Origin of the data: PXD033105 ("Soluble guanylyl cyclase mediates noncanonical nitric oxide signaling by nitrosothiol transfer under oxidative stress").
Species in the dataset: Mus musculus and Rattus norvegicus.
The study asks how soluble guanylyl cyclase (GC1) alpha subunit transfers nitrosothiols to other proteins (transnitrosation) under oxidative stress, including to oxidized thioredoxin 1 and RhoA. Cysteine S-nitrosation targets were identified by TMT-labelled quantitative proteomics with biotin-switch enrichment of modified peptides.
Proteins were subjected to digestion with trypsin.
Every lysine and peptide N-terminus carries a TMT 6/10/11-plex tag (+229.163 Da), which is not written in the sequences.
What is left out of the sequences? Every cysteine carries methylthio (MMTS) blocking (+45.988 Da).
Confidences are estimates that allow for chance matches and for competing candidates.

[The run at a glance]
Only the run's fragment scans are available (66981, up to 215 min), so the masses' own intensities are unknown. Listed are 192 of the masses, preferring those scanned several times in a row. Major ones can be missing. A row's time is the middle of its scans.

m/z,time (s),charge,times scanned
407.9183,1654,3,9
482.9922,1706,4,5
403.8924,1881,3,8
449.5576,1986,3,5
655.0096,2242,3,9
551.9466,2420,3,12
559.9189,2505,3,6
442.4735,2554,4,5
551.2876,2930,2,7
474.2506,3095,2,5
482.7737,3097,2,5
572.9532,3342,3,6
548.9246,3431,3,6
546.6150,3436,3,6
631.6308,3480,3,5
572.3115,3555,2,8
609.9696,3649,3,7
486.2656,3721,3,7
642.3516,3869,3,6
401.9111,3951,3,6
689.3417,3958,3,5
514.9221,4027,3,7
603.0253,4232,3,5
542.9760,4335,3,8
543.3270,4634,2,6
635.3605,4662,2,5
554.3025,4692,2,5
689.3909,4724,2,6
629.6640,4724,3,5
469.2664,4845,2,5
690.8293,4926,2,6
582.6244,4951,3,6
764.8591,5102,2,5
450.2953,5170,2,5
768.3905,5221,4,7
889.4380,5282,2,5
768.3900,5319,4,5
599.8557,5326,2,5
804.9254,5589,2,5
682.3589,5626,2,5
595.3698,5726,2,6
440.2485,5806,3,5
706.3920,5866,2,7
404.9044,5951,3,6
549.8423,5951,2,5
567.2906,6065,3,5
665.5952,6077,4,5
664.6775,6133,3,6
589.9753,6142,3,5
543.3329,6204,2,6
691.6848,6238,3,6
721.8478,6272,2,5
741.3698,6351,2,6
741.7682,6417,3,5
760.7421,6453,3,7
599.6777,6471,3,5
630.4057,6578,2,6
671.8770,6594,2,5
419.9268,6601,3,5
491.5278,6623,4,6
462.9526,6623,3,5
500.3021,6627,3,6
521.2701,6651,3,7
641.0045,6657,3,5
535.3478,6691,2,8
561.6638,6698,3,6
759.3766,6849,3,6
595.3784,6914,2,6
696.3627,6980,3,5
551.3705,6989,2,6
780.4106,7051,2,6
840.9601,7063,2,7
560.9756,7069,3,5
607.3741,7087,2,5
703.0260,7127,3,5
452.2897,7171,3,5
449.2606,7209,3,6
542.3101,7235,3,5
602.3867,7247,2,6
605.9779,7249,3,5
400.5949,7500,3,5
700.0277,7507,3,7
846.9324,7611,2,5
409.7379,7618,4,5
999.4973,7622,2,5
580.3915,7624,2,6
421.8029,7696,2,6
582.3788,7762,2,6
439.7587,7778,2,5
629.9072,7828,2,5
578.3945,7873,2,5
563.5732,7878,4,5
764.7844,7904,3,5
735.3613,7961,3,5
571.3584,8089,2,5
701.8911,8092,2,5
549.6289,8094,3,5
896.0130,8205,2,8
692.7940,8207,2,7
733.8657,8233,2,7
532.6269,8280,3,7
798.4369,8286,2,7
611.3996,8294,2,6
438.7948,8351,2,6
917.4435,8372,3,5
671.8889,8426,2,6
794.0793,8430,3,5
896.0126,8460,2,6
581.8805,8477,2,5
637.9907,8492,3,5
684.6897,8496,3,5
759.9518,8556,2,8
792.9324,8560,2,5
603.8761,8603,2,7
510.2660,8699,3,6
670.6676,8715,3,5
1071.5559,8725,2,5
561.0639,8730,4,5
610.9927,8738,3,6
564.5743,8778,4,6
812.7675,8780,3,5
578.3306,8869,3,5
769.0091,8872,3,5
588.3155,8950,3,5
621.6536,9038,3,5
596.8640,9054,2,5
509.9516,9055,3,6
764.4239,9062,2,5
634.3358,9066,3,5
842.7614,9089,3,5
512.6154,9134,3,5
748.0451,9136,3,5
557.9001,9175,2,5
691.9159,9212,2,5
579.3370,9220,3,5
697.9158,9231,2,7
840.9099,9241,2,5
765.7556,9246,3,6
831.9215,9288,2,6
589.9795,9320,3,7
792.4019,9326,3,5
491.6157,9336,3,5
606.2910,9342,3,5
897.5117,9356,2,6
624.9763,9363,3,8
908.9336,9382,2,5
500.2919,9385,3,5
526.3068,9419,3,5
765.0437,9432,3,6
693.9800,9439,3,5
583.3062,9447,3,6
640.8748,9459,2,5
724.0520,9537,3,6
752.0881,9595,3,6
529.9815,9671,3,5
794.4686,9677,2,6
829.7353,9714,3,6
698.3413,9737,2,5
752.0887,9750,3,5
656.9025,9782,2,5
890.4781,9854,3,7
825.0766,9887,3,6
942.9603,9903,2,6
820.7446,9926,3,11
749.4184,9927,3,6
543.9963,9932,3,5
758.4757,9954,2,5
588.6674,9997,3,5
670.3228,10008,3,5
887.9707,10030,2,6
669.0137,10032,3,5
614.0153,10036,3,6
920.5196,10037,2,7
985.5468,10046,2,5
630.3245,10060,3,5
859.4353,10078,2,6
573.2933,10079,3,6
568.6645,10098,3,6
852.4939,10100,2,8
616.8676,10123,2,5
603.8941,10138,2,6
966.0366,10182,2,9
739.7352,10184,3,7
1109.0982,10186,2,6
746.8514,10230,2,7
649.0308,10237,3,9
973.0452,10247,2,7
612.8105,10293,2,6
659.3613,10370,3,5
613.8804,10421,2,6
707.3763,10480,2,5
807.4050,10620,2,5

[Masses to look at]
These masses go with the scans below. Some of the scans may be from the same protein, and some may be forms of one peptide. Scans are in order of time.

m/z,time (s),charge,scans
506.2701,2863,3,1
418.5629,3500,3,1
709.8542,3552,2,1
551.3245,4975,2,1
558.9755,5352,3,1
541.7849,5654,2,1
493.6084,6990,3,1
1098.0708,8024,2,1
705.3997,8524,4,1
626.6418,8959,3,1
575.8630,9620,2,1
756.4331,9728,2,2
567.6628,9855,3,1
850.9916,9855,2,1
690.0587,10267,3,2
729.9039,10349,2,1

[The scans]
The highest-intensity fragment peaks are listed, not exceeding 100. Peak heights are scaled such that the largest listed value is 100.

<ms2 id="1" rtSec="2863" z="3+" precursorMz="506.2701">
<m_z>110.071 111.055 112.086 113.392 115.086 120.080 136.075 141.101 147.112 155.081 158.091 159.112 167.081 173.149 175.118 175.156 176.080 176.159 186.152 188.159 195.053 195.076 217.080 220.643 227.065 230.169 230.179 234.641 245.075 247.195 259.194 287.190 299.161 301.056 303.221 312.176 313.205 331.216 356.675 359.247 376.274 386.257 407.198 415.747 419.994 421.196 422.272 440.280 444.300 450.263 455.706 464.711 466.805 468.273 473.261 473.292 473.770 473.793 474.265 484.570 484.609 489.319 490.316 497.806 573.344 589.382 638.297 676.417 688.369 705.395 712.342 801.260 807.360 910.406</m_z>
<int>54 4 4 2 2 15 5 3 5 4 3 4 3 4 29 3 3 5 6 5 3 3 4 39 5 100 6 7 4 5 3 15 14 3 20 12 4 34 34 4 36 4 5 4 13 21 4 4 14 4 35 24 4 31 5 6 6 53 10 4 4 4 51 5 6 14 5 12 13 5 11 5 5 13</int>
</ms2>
Best hit: THEDESVNK
ID confidence: 99%
Peaks accounted for: 110.071 -> immonium H, 217.080 -> int ES, 227.065 -> int ED-H2O, 230.169 -> tag ion, 234.641 -> b2^2+, 245.075 -> int ED, 299.161 -> b3^2+, 303.221 -> a1, 331.216 -> b1, 356.675 -> b4^2+, 359.247 -> y1-NH3, 376.274 -> y1, 421.196 -> b5^2+, 440.280 -> a2, 450.263 -> b2-H2O, 455.706 -> b6-H2O^2+, 464.711 -> b6^2+, 468.273 -> b2, 473.292 -> y2-NH3, 490.316 -> y2, 589.382 -> y3, 676.417 -> y4, 712.342 -> b4, 910.406 -> b6-H2O

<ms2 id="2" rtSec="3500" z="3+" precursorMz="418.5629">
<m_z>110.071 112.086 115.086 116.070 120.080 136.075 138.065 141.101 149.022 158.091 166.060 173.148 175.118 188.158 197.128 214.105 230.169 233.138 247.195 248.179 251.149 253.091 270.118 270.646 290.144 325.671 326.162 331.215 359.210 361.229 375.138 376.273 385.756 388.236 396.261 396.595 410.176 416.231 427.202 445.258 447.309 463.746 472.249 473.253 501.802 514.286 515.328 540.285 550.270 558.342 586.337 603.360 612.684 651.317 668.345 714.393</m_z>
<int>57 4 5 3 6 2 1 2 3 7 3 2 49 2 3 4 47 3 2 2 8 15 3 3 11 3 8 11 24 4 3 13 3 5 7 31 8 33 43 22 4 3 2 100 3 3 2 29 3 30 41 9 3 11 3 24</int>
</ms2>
Best hit: EGGLQIHDR
ID confidence: 99%
Peaks accounted for: 110.071 -> immonium H, 112.086 -> immonium R-NH3, 158.091 -> y1-NH3, 175.118 -> y1, 214.105 -> y3^2+, 230.169 -> tag ion, 251.149 -> int IH, 253.091 -> int HD, 270.646 -> y4^2+, 290.144 -> y2, 325.671 -> y5-H2O^2+, 326.162 -> y5-NH3^2+, 331.215 -> a1, 359.210 -> b1, 388.236 -> a2, 410.176 -> y3-NH3, 416.231 -> b2, 427.202 -> y3, 445.258 -> a3, 473.253 -> b3, 540.285 -> y4, 558.342 -> a4, 586.337 -> b4, 651.317 -> y5-NH3, 668.345 -> y5, 714.393 -> b5

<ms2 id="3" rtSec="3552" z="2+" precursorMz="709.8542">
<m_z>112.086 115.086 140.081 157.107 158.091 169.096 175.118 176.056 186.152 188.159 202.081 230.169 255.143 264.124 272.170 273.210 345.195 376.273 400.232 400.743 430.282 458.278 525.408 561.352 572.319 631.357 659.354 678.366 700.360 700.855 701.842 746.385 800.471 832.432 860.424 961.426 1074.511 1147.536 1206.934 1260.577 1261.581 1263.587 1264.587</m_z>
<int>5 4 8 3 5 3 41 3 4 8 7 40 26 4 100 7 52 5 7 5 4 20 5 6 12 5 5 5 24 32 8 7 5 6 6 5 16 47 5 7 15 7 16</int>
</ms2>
Best hit: DLNSSNSAEPR
ID confidence: 99%
Peaks accounted for: 112.086 -> immonium R-NH3, 157.107 -> y1-H2O, 158.091 -> y1-NH3, 175.118 -> y1, 202.081 -> int NS, 230.169 -> tag ion, 255.143 -> y2-NH3, 272.170 -> y2, 345.195 -> b1, 430.282 -> a2, 458.278 -> b2, 572.319 -> b3, 631.357 -> a4, 659.354 -> b4, 746.385 -> b5, 832.432 -> a6, 860.424 -> b6, 961.426 -> y9, 1074.511 -> y10, 1147.536 -> b9

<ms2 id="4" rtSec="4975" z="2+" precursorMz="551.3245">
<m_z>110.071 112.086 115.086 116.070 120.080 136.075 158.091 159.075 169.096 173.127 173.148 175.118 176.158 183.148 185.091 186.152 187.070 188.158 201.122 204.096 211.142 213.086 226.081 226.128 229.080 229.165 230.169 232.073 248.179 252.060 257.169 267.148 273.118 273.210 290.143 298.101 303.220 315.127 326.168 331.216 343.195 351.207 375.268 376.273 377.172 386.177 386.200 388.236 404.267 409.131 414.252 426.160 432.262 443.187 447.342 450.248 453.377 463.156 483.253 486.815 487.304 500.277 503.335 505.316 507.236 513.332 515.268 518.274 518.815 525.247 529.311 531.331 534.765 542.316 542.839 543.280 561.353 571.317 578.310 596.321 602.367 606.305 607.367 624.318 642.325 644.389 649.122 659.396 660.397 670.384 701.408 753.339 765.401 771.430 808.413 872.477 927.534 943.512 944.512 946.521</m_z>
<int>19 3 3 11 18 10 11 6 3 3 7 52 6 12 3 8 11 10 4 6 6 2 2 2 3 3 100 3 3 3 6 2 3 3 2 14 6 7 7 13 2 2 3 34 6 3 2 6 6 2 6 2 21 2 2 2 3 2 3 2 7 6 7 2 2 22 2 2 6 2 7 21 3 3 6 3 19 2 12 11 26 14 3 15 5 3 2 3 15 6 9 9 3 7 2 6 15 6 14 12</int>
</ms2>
Best hit: TTVAPLDR
ID confidence: 99%
Peaks accounted for: 112.086 -> immonium R-NH3, 158.091 -> y1-NH3, 175.118 -> y1, 230.169 -> tag ion, 273.118 -> y2-NH3, 290.143 -> y2, 303.220 -> a1, 326.168 -> int PLD, 331.216 -> b1, 386.200 -> y3-NH3, 404.267 -> a2, 414.252 -> b2-H2O, 432.262 -> b2, 483.253 -> y4-NH3, 500.277 -> y4, 503.335 -> a3, 531.331 -> b3, 542.316 -> parent-H2O^2+, 571.317 -> y5, 602.367 -> b4, 670.384 -> y6, 771.430 -> y7, 927.534 -> b7

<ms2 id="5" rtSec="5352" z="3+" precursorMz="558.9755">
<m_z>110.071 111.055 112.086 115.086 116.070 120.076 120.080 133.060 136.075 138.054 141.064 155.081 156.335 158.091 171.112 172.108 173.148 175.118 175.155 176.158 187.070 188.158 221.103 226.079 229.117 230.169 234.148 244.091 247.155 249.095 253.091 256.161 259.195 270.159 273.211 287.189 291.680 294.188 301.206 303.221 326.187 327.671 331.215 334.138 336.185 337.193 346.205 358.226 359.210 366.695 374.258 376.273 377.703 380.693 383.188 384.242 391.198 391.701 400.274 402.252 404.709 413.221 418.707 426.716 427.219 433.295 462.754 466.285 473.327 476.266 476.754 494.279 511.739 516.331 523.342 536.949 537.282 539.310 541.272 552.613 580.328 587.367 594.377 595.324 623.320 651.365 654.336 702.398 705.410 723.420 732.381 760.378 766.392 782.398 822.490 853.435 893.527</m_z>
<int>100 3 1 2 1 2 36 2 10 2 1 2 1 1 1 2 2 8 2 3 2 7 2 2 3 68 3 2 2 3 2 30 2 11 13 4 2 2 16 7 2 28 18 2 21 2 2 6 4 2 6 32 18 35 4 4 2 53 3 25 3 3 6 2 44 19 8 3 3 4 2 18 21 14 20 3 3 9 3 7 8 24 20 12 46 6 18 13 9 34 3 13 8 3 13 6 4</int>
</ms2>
Best hit: ATHDQAVEAFK
ID confidence: 99%
Peaks accounted for: 110.071 -> immonium H, 120.080 -> immonium F, 171.112 -> int AV, 229.117 -> int VE, 230.169 -> tag ion, 244.091 -> int DQ, 253.091 -> int HD, 270.159 -> b3^2+, 273.211 -> a1, 301.206 -> b1, 327.671 -> b4^2+, 374.258 -> a2, 376.273 -> y1, 383.188 -> b5-NH3^2+, 384.242 -> b2-H2O, 391.701 -> b5^2+, 402.252 -> b2, 418.707 -> b6-NH3^2+, 427.219 -> b6^2+, 476.754 -> b7^2+, 523.342 -> y2, 539.310 -> b3, 541.272 -> b8^2+, 594.377 -> y3, 654.336 -> b4, 705.410 -> y4-H2O, 723.420 -> y4, 782.398 -> b5, 822.490 -> y5, 853.435 -> b6, 893.527 -> y6

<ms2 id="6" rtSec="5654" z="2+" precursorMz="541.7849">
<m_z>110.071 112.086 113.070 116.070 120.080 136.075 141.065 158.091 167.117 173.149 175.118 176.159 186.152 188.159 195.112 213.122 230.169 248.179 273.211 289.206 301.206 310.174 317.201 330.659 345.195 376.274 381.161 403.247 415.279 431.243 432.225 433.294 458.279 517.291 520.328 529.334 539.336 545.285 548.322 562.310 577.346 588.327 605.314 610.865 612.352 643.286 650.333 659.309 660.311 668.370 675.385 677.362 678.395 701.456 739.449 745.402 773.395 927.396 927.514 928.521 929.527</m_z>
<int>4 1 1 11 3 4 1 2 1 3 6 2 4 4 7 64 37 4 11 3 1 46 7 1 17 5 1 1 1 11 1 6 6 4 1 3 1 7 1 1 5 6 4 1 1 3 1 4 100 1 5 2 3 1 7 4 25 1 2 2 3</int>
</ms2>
Best hit: SNNDIPPP
ID confidence: 99%
Peaks accounted for: 116.070 -> y1, 195.112 -> y2-H2O, 213.122 -> y2, 230.169 -> tag ion, 289.206 -> a1, 310.174 -> y3, 317.201 -> b1, 403.247 -> a2, 431.243 -> b2, 517.291 -> a3, 545.285 -> b3, 643.286 -> b4-NH3, 660.311 -> b4, 745.402 -> a5, 773.395 -> b5

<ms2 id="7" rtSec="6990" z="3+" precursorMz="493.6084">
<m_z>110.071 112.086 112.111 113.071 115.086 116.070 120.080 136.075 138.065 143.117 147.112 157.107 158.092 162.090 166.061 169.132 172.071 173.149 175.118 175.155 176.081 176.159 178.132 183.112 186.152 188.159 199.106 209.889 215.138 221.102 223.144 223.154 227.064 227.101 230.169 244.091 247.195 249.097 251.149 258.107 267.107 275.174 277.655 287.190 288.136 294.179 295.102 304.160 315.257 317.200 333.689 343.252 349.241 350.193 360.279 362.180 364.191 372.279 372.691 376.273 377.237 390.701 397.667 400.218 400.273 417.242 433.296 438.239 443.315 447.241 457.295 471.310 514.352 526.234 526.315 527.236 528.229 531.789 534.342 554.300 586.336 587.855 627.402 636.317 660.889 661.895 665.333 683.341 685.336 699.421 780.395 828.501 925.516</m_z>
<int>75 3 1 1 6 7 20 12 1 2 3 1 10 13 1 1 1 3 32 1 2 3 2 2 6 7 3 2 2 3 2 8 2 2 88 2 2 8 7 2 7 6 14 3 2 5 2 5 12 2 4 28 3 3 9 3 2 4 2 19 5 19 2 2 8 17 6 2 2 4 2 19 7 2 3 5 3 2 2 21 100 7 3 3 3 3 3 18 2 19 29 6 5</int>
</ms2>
Best hit: LQDLPEHLER
ID confidence: 99%
Peaks accounted for: 110.071 -> immonium H, 112.086 -> immonium R-NH3, 157.107 -> y1-H2O, 158.092 -> y1-NH3, 175.118 -> y1, 199.106 -> int PE-CO, 223.154 -> int HL-CO, 227.101 -> int PE, 230.169 -> tag ion, 244.091 -> int QD, 249.097 -> int EH-H2O, 251.149 -> int HL, 267.107 -> int EH, 277.655 -> y4^2+, 304.160 -> y2, 315.257 -> a1, 343.252 -> b1, 390.701 -> y6^2+, 400.218 -> y3-NH3, 417.242 -> y3, 438.239 -> y7-H2O^2+, 443.315 -> a2, 447.241 -> y7^2+, 471.310 -> b2, 531.789 -> b7^2+, 554.300 -> y4, 586.336 -> b3, 665.333 -> y5-H2O, 683.341 -> y5, 699.421 -> b4, 780.395 -> y6, 925.516 -> b6

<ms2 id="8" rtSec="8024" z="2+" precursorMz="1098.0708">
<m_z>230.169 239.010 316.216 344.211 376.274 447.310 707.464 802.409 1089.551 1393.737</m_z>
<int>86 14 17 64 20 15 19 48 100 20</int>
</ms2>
Best hit: NLTEDNSQNQDFIAK
ID confidence: 90%
Peaks accounted for: 230.169 -> tag ion, 316.216 -> a1, 344.211 -> b1, 376.274 -> y1, 447.310 -> y2, 707.464 -> y4, 802.409 -> b5, 1089.551 -> parent-NH3^2+

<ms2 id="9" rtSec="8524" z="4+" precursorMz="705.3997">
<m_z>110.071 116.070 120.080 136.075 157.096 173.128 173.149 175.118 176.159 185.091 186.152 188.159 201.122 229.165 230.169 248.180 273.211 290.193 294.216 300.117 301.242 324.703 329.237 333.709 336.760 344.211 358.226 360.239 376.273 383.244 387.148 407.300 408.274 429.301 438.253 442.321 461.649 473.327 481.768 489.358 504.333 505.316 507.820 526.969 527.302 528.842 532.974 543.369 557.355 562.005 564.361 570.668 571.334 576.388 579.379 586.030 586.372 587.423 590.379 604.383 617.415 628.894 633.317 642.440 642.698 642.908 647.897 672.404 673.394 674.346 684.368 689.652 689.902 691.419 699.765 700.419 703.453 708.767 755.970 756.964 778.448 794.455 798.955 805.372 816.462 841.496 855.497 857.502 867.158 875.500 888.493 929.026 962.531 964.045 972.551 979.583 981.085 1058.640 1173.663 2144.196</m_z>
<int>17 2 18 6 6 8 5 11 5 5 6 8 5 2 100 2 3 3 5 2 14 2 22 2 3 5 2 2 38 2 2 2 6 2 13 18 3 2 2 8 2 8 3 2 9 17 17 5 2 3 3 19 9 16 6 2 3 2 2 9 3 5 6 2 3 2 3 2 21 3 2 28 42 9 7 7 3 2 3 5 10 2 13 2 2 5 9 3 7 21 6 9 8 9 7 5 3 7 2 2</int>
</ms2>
Best hit: VIHSVGKDSTNIFSPSDSLK
ID confidence: 99%
Peaks accounted for: 110.071 -> immonium H, 120.080 -> immonium F, 230.169 -> tag ion, 290.193 -> b3^2+, 300.117 -> int PSD, 301.242 -> a1, 324.703 -> b4-H2O^2+, 329.237 -> b1, 333.709 -> b4^2+, 376.273 -> y1, 383.244 -> b5^2+, 387.148 -> int SPSD, 438.253 -> y6^2+, 442.321 -> b2, 481.768 -> y7^2+, 489.358 -> y2, 532.974 -> b11^3+, 570.668 -> b12^3+, 576.388 -> y3, 579.379 -> b3, 590.379 -> b7^2+, 647.897 -> b8^2+, 691.419 -> y4, 778.448 -> y5, 798.955 -> b11^2+, 855.497 -> b12^2+, 875.500 -> y6, 929.026 -> b13^2+, 962.531 -> y7, 972.551 -> b14^2+

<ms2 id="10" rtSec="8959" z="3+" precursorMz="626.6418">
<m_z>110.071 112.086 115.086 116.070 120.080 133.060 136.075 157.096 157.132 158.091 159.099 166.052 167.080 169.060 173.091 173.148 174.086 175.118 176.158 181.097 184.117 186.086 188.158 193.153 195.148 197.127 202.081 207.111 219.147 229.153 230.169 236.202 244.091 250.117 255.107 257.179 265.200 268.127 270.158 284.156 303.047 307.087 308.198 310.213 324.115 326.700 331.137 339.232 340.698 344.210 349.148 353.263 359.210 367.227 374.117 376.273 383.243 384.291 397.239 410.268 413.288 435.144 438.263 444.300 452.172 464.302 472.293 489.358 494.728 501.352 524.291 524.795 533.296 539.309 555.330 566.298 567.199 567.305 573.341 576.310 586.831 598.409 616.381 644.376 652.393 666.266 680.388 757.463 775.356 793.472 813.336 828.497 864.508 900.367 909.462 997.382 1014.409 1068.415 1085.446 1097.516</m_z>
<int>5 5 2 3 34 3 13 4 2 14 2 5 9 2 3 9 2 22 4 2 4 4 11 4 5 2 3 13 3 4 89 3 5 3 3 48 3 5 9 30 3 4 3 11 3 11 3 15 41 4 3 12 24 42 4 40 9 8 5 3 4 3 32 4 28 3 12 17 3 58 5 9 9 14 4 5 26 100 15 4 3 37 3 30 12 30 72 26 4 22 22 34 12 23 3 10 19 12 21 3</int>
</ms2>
Best hit: HAELIANSFVDQCR
ID confidence: 99%
Peaks accounted for: 110.071 -> immonium H, 112.086 -> immonium R-NH3, 120.080 -> immonium F, 158.091 -> y1-NH3, 174.086 -> int NS-CO, 175.118 -> y1, 184.117 -> b1^2+, 186.086 -> int AN, 202.081 -> int NS, 230.169 -> tag ion, 244.091 -> int DQ, 284.156 -> b3^2+, 307.087 -> y2-NH3, 324.115 -> y2, 331.137 -> int NSF-H2O, 339.232 -> a1, 340.698 -> b4^2+, 349.148 -> int NSF, 367.227 -> b1, 397.239 -> b5^2+, 410.268 -> a2, 435.144 -> y3-NH3, 438.263 -> b2, 452.172 -> y3, 524.291 -> b8-H2O^2+, 533.296 -> b8^2+, 539.309 -> a3, 567.199 -> y4, 567.305 -> b3, 652.393 -> a4, 666.266 -> y5, 680.388 -> b4, 793.472 -> b5, 813.336 -> y6, 864.508 -> b6, 900.367 -> y7, 997.382 -> y8-NH3, 1014.409 -> y8, 1068.415 -> y9-NH3, 1085.446 -> y9

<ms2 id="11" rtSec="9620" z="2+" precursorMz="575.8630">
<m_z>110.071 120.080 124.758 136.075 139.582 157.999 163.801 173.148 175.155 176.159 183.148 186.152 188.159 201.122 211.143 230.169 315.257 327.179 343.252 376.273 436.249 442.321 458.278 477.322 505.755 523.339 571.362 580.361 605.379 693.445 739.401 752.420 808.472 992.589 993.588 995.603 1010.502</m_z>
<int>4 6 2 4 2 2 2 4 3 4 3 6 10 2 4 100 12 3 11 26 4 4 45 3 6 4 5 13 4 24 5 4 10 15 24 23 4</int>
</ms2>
Best hit: unidentified

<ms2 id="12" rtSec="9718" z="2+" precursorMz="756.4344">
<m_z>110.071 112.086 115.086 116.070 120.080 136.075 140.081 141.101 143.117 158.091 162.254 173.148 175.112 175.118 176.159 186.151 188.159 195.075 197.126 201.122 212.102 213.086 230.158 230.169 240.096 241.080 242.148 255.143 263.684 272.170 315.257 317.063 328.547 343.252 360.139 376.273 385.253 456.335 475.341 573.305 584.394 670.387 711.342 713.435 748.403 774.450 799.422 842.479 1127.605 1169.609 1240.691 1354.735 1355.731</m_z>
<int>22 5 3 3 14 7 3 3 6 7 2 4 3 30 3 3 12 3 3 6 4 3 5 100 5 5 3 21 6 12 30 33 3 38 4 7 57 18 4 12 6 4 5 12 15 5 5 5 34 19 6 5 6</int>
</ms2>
Best hit: ILQEEGIDLPR
ID confidence: 99%
Peaks accounted for: 112.086 -> immonium R-NH3, 158.091 -> y1-NH3, 175.118 -> y1, 230.169 -> tag ion, 242.148 -> int LQ, 255.143 -> y2-NH3, 272.170 -> y2, 315.257 -> a1, 343.252 -> b1, 385.253 -> y3, 456.335 -> b2, 584.394 -> b3, 670.387 -> y6, 713.435 -> b4, 799.422 -> y7, 842.479 -> b5, 1127.605 -> b8, 1169.609 -> y10, 1240.691 -> b9

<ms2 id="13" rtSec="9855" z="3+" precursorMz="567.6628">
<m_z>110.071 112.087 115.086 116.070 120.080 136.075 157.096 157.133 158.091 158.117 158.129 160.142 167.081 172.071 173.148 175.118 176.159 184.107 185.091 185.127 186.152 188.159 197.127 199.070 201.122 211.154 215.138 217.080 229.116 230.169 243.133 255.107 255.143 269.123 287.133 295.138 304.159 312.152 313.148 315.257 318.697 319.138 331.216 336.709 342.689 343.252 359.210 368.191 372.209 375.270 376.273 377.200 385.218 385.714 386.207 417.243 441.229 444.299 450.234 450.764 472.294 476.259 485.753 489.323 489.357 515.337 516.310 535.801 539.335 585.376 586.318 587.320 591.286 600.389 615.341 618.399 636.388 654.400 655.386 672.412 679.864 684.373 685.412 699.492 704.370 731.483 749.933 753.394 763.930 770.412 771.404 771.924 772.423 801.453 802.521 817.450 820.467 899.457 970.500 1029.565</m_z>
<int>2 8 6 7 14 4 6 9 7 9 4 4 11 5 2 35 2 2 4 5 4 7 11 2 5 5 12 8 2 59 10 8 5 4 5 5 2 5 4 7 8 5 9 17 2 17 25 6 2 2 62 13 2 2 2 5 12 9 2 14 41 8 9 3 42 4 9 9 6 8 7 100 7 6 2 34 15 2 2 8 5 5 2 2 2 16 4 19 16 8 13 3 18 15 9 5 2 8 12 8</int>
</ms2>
Best hit: ELDPSQALEIK
ID confidence: 99%
Peaks accounted for: 157.096 -> int PS-CO, 157.133 -> int AL-CO, 167.081 -> int PS-H2O, 185.091 -> int PS, 185.127 -> int AL, 201.122 -> int LD-CO, 215.138 -> int LE-CO, 229.116 -> int LD, 230.169 -> tag ion, 243.133 -> int LE, 269.123 -> int SQA-H2O, 287.133 -> int SQA, 295.138 -> int PSQ-H2O, 313.148 -> int PSQ, 331.216 -> a1, 359.210 -> b1, 376.273 -> y1, 444.299 -> a2, 472.294 -> b2, 489.357 -> y2, 587.320 -> b3, 600.389 -> y3-H2O, 615.341 -> y9^2+, 618.399 -> y3, 684.373 -> b4, 731.483 -> y4, 753.394 -> b5-H2O, 771.404 -> b5, 802.521 -> y5, 899.457 -> b6, 970.500 -> b7

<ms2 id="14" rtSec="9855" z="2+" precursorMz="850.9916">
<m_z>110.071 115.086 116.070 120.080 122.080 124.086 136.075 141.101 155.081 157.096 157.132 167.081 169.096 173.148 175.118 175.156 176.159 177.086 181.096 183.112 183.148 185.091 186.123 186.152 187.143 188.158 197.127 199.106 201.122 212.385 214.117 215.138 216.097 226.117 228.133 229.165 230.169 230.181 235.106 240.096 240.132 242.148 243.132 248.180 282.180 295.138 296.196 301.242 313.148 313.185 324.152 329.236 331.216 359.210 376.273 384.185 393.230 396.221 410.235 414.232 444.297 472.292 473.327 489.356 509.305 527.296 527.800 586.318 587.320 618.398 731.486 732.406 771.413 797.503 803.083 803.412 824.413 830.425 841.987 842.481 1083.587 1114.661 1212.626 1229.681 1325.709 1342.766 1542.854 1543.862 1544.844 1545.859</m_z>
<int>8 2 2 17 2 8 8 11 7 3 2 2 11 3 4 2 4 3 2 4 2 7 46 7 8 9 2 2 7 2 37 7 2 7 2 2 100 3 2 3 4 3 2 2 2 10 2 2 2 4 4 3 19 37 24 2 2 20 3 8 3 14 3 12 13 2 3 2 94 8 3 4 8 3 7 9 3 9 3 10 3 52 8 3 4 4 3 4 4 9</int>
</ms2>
Same neutral mass as scan 13, at another charge and at about the same time. The peaks in common include that scan's b1, b2, b3, b5, y1, y2, y3 and y4.
Best hit: ELDPSQALEIK
ID confidence: 99%
Peaks accounted for: 230.169 -> tag ion, 295.138 -> int PSQ-H2O, 313.148 -> int PSQ, 313.185 -> int QAL, 331.216 -> a1, 359.210 -> b1, 376.273 -> y1, 384.185 -> int PSQA, 444.297 -> a2, 472.292 -> b2, 489.356 -> y2, 509.305 -> y7^2+, 587.320 -> b3, 618.398 -> y3, 731.486 -> y4, 771.413 -> b5, 841.987 -> parent-H2O^2+, 842.481 -> parent-NH3^2+, 1083.587 -> b8, 1114.661 -> y8, 1212.626 -> b9, 1229.681 -> y9, 1325.709 -> b10, 1342.766 -> y10

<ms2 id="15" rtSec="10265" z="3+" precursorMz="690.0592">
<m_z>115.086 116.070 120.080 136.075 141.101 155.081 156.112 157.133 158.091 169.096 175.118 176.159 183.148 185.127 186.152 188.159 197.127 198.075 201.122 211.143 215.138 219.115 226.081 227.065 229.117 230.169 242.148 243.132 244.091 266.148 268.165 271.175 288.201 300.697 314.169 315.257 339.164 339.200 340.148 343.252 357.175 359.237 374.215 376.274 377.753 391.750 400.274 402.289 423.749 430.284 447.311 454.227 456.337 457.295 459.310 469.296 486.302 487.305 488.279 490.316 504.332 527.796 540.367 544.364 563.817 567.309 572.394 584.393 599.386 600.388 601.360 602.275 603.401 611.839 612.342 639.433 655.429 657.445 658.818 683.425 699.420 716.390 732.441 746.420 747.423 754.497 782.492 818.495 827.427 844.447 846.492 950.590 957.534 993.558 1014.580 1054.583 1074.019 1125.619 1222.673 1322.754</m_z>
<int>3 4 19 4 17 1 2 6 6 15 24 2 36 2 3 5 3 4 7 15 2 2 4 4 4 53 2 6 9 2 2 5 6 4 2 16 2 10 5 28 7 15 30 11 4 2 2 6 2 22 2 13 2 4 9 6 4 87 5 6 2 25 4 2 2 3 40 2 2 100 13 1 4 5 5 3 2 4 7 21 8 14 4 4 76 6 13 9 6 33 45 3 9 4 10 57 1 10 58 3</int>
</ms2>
Best hit: LSGIM[Oxidation]VPAPIQDLEALR
ID confidence: 99%
Peaks accounted for: 141.101 -> int PA-CO, 157.133 -> int AL-CO, 158.091 -> y1-NH3, 169.096 -> int PA, 175.118 -> y1, 183.148 -> int PI-CO, 185.127 -> int AL, 197.127 -> int VP, 201.122 -> int DL-CO, 211.143 -> int PI, 215.138 -> int LE-CO, 229.117 -> int DL, 230.169 -> tag ion, 242.148 -> int IQ, 243.132 -> int LE, 244.091 -> int QD, 266.148 -> int PAP, 268.165 -> int VPA, 271.175 -> y2-NH3, 288.201 -> y2, 314.169 -> int LEA, 315.257 -> a1, 339.200 -> int PIQ, 343.252 -> b1, 357.175 -> int IQD, 359.237 -> y3, 402.289 -> a2, 430.284 -> b2, 454.227 -> int PIQD, 459.310 -> a3, 469.296 -> b3-H2O, 487.305 -> b3, 488.279 -> y4, 527.796 -> y9^2+, 567.309 -> int PIQDL, 572.394 -> a4, 600.388 -> b4, 601.360 -> y5, 611.839 -> y11^2+, 612.342 -> y11^2+ isotope, 683.425 -> b5-CH4SO, 716.390 -> y6, 747.423 -> b5, 782.492 -> b6-CH4SO, 818.495 -> a6, 827.427 -> y7-NH3, 844.447 -> y7, 846.492 -> b6, 957.534 -> y8, 1014.580 -> b8, 1054.583 -> y9, 1125.619 -> y10, 1222.673 -> y11

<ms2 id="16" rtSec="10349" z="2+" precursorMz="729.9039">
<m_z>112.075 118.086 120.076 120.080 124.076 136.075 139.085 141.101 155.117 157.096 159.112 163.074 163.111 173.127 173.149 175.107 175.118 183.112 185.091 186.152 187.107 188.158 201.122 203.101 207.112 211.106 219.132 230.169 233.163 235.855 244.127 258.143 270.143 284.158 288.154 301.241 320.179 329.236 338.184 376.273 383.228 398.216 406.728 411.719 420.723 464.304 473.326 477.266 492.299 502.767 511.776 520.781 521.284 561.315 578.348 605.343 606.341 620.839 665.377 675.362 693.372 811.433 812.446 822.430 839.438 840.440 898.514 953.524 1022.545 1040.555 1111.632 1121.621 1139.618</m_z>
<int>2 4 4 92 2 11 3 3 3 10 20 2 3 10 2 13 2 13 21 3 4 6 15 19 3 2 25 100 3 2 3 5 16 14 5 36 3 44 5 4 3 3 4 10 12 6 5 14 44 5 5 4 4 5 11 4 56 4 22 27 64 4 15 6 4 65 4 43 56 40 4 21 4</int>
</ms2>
Best hit: VYNSFLSVTTV
ID confidence: 99%
Peaks accounted for: 118.086 -> y1, 120.080 -> immonium F, 136.075 -> immonium Y, 159.112 -> int SV-CO, 175.107 -> int TT-CO, 185.091 -> int TT-H2O, 187.107 -> int SV, 201.122 -> y2-H2O, 203.101 -> int TT, 219.132 -> y2, 230.169 -> tag ion, 270.143 -> int SVT-H2O, 288.154 -> int SVT, 301.241 -> a1, 320.179 -> y3, 329.236 -> b1, 464.304 -> a2, 492.299 -> b2, 578.348 -> a3, 606.341 -> b3, 665.377 -> a4, 675.362 -> b4-H2O, 693.372 -> b4, 812.446 -> a5, 822.430 -> b5-H2O, 840.440 -> b5, 953.524 -> b6, 1022.545 -> b7-H2O, 1040.555 -> b7, 1111.632 -> a8, 1121.621 -> b8-H2O, 1139.618 -> b8

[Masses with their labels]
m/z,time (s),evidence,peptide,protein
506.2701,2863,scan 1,THEDESVNK,Ppip5k1
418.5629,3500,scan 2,EGGLQIHDR,Pdzrn3
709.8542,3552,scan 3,DLNSSNSAEPR,Pdzrn3
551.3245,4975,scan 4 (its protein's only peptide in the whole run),TTVAPLDR,Slc25a16 (rests on one peptide)
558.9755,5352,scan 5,ATHDQAVEAFK,Pdzrn3
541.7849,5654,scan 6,SNNDIPPP,Atxn10
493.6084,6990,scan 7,LQDLPEHLER,Pdzrn3
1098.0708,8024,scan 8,NLTEDNSQNQDFIAK,Atxn10
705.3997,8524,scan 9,VIHSVGKDSTNIFSPSDSLK,Atxn10
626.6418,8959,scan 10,HAELIANSFVDQCR,Atxn10
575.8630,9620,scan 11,unknown,-
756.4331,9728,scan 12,ILQEEGIDLPR,Ppip5k1
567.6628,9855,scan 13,ELDPSQALEIK,Pdzrn3
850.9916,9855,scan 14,ELDPSQALEIK,Pdzrn3
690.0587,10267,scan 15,LSGIM[Oxidation]VPAPIQDLEALR,Atxn10
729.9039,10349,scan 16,VYNSFLSVTTV,Pdzrn3

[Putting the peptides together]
- Scans 1 and 12: 2 peptides of Inositol hexakisphosphate and diphosphoinositol-pentakisphosphate kinase 1 (Ppip5k1, P0C644, Rattus norvegicus). These scans cover residues 153-163 and 807-815 of its 1434 residues.
- Scans 2, 3, 5, 7, 13, 14 and 16: 6 peptides of E3 ubiquitin-protein ligase PDZRN3 (Pdzrn3, P68907, Rattus norvegicus). These scans cover residues 95-104, 294-302, 314-324, 824-834, 904-914 and 1052-1062 of its 1062 residues.
- Scans 6, 8, 9, 10 and 15: 5 peptides of Ataxin-10 (Atxn10, Q9ER24, Rattus norvegicus). These scans cover residues 11-27, 271-284, 339-358, 424-438 and 468-475 of its 475 residues.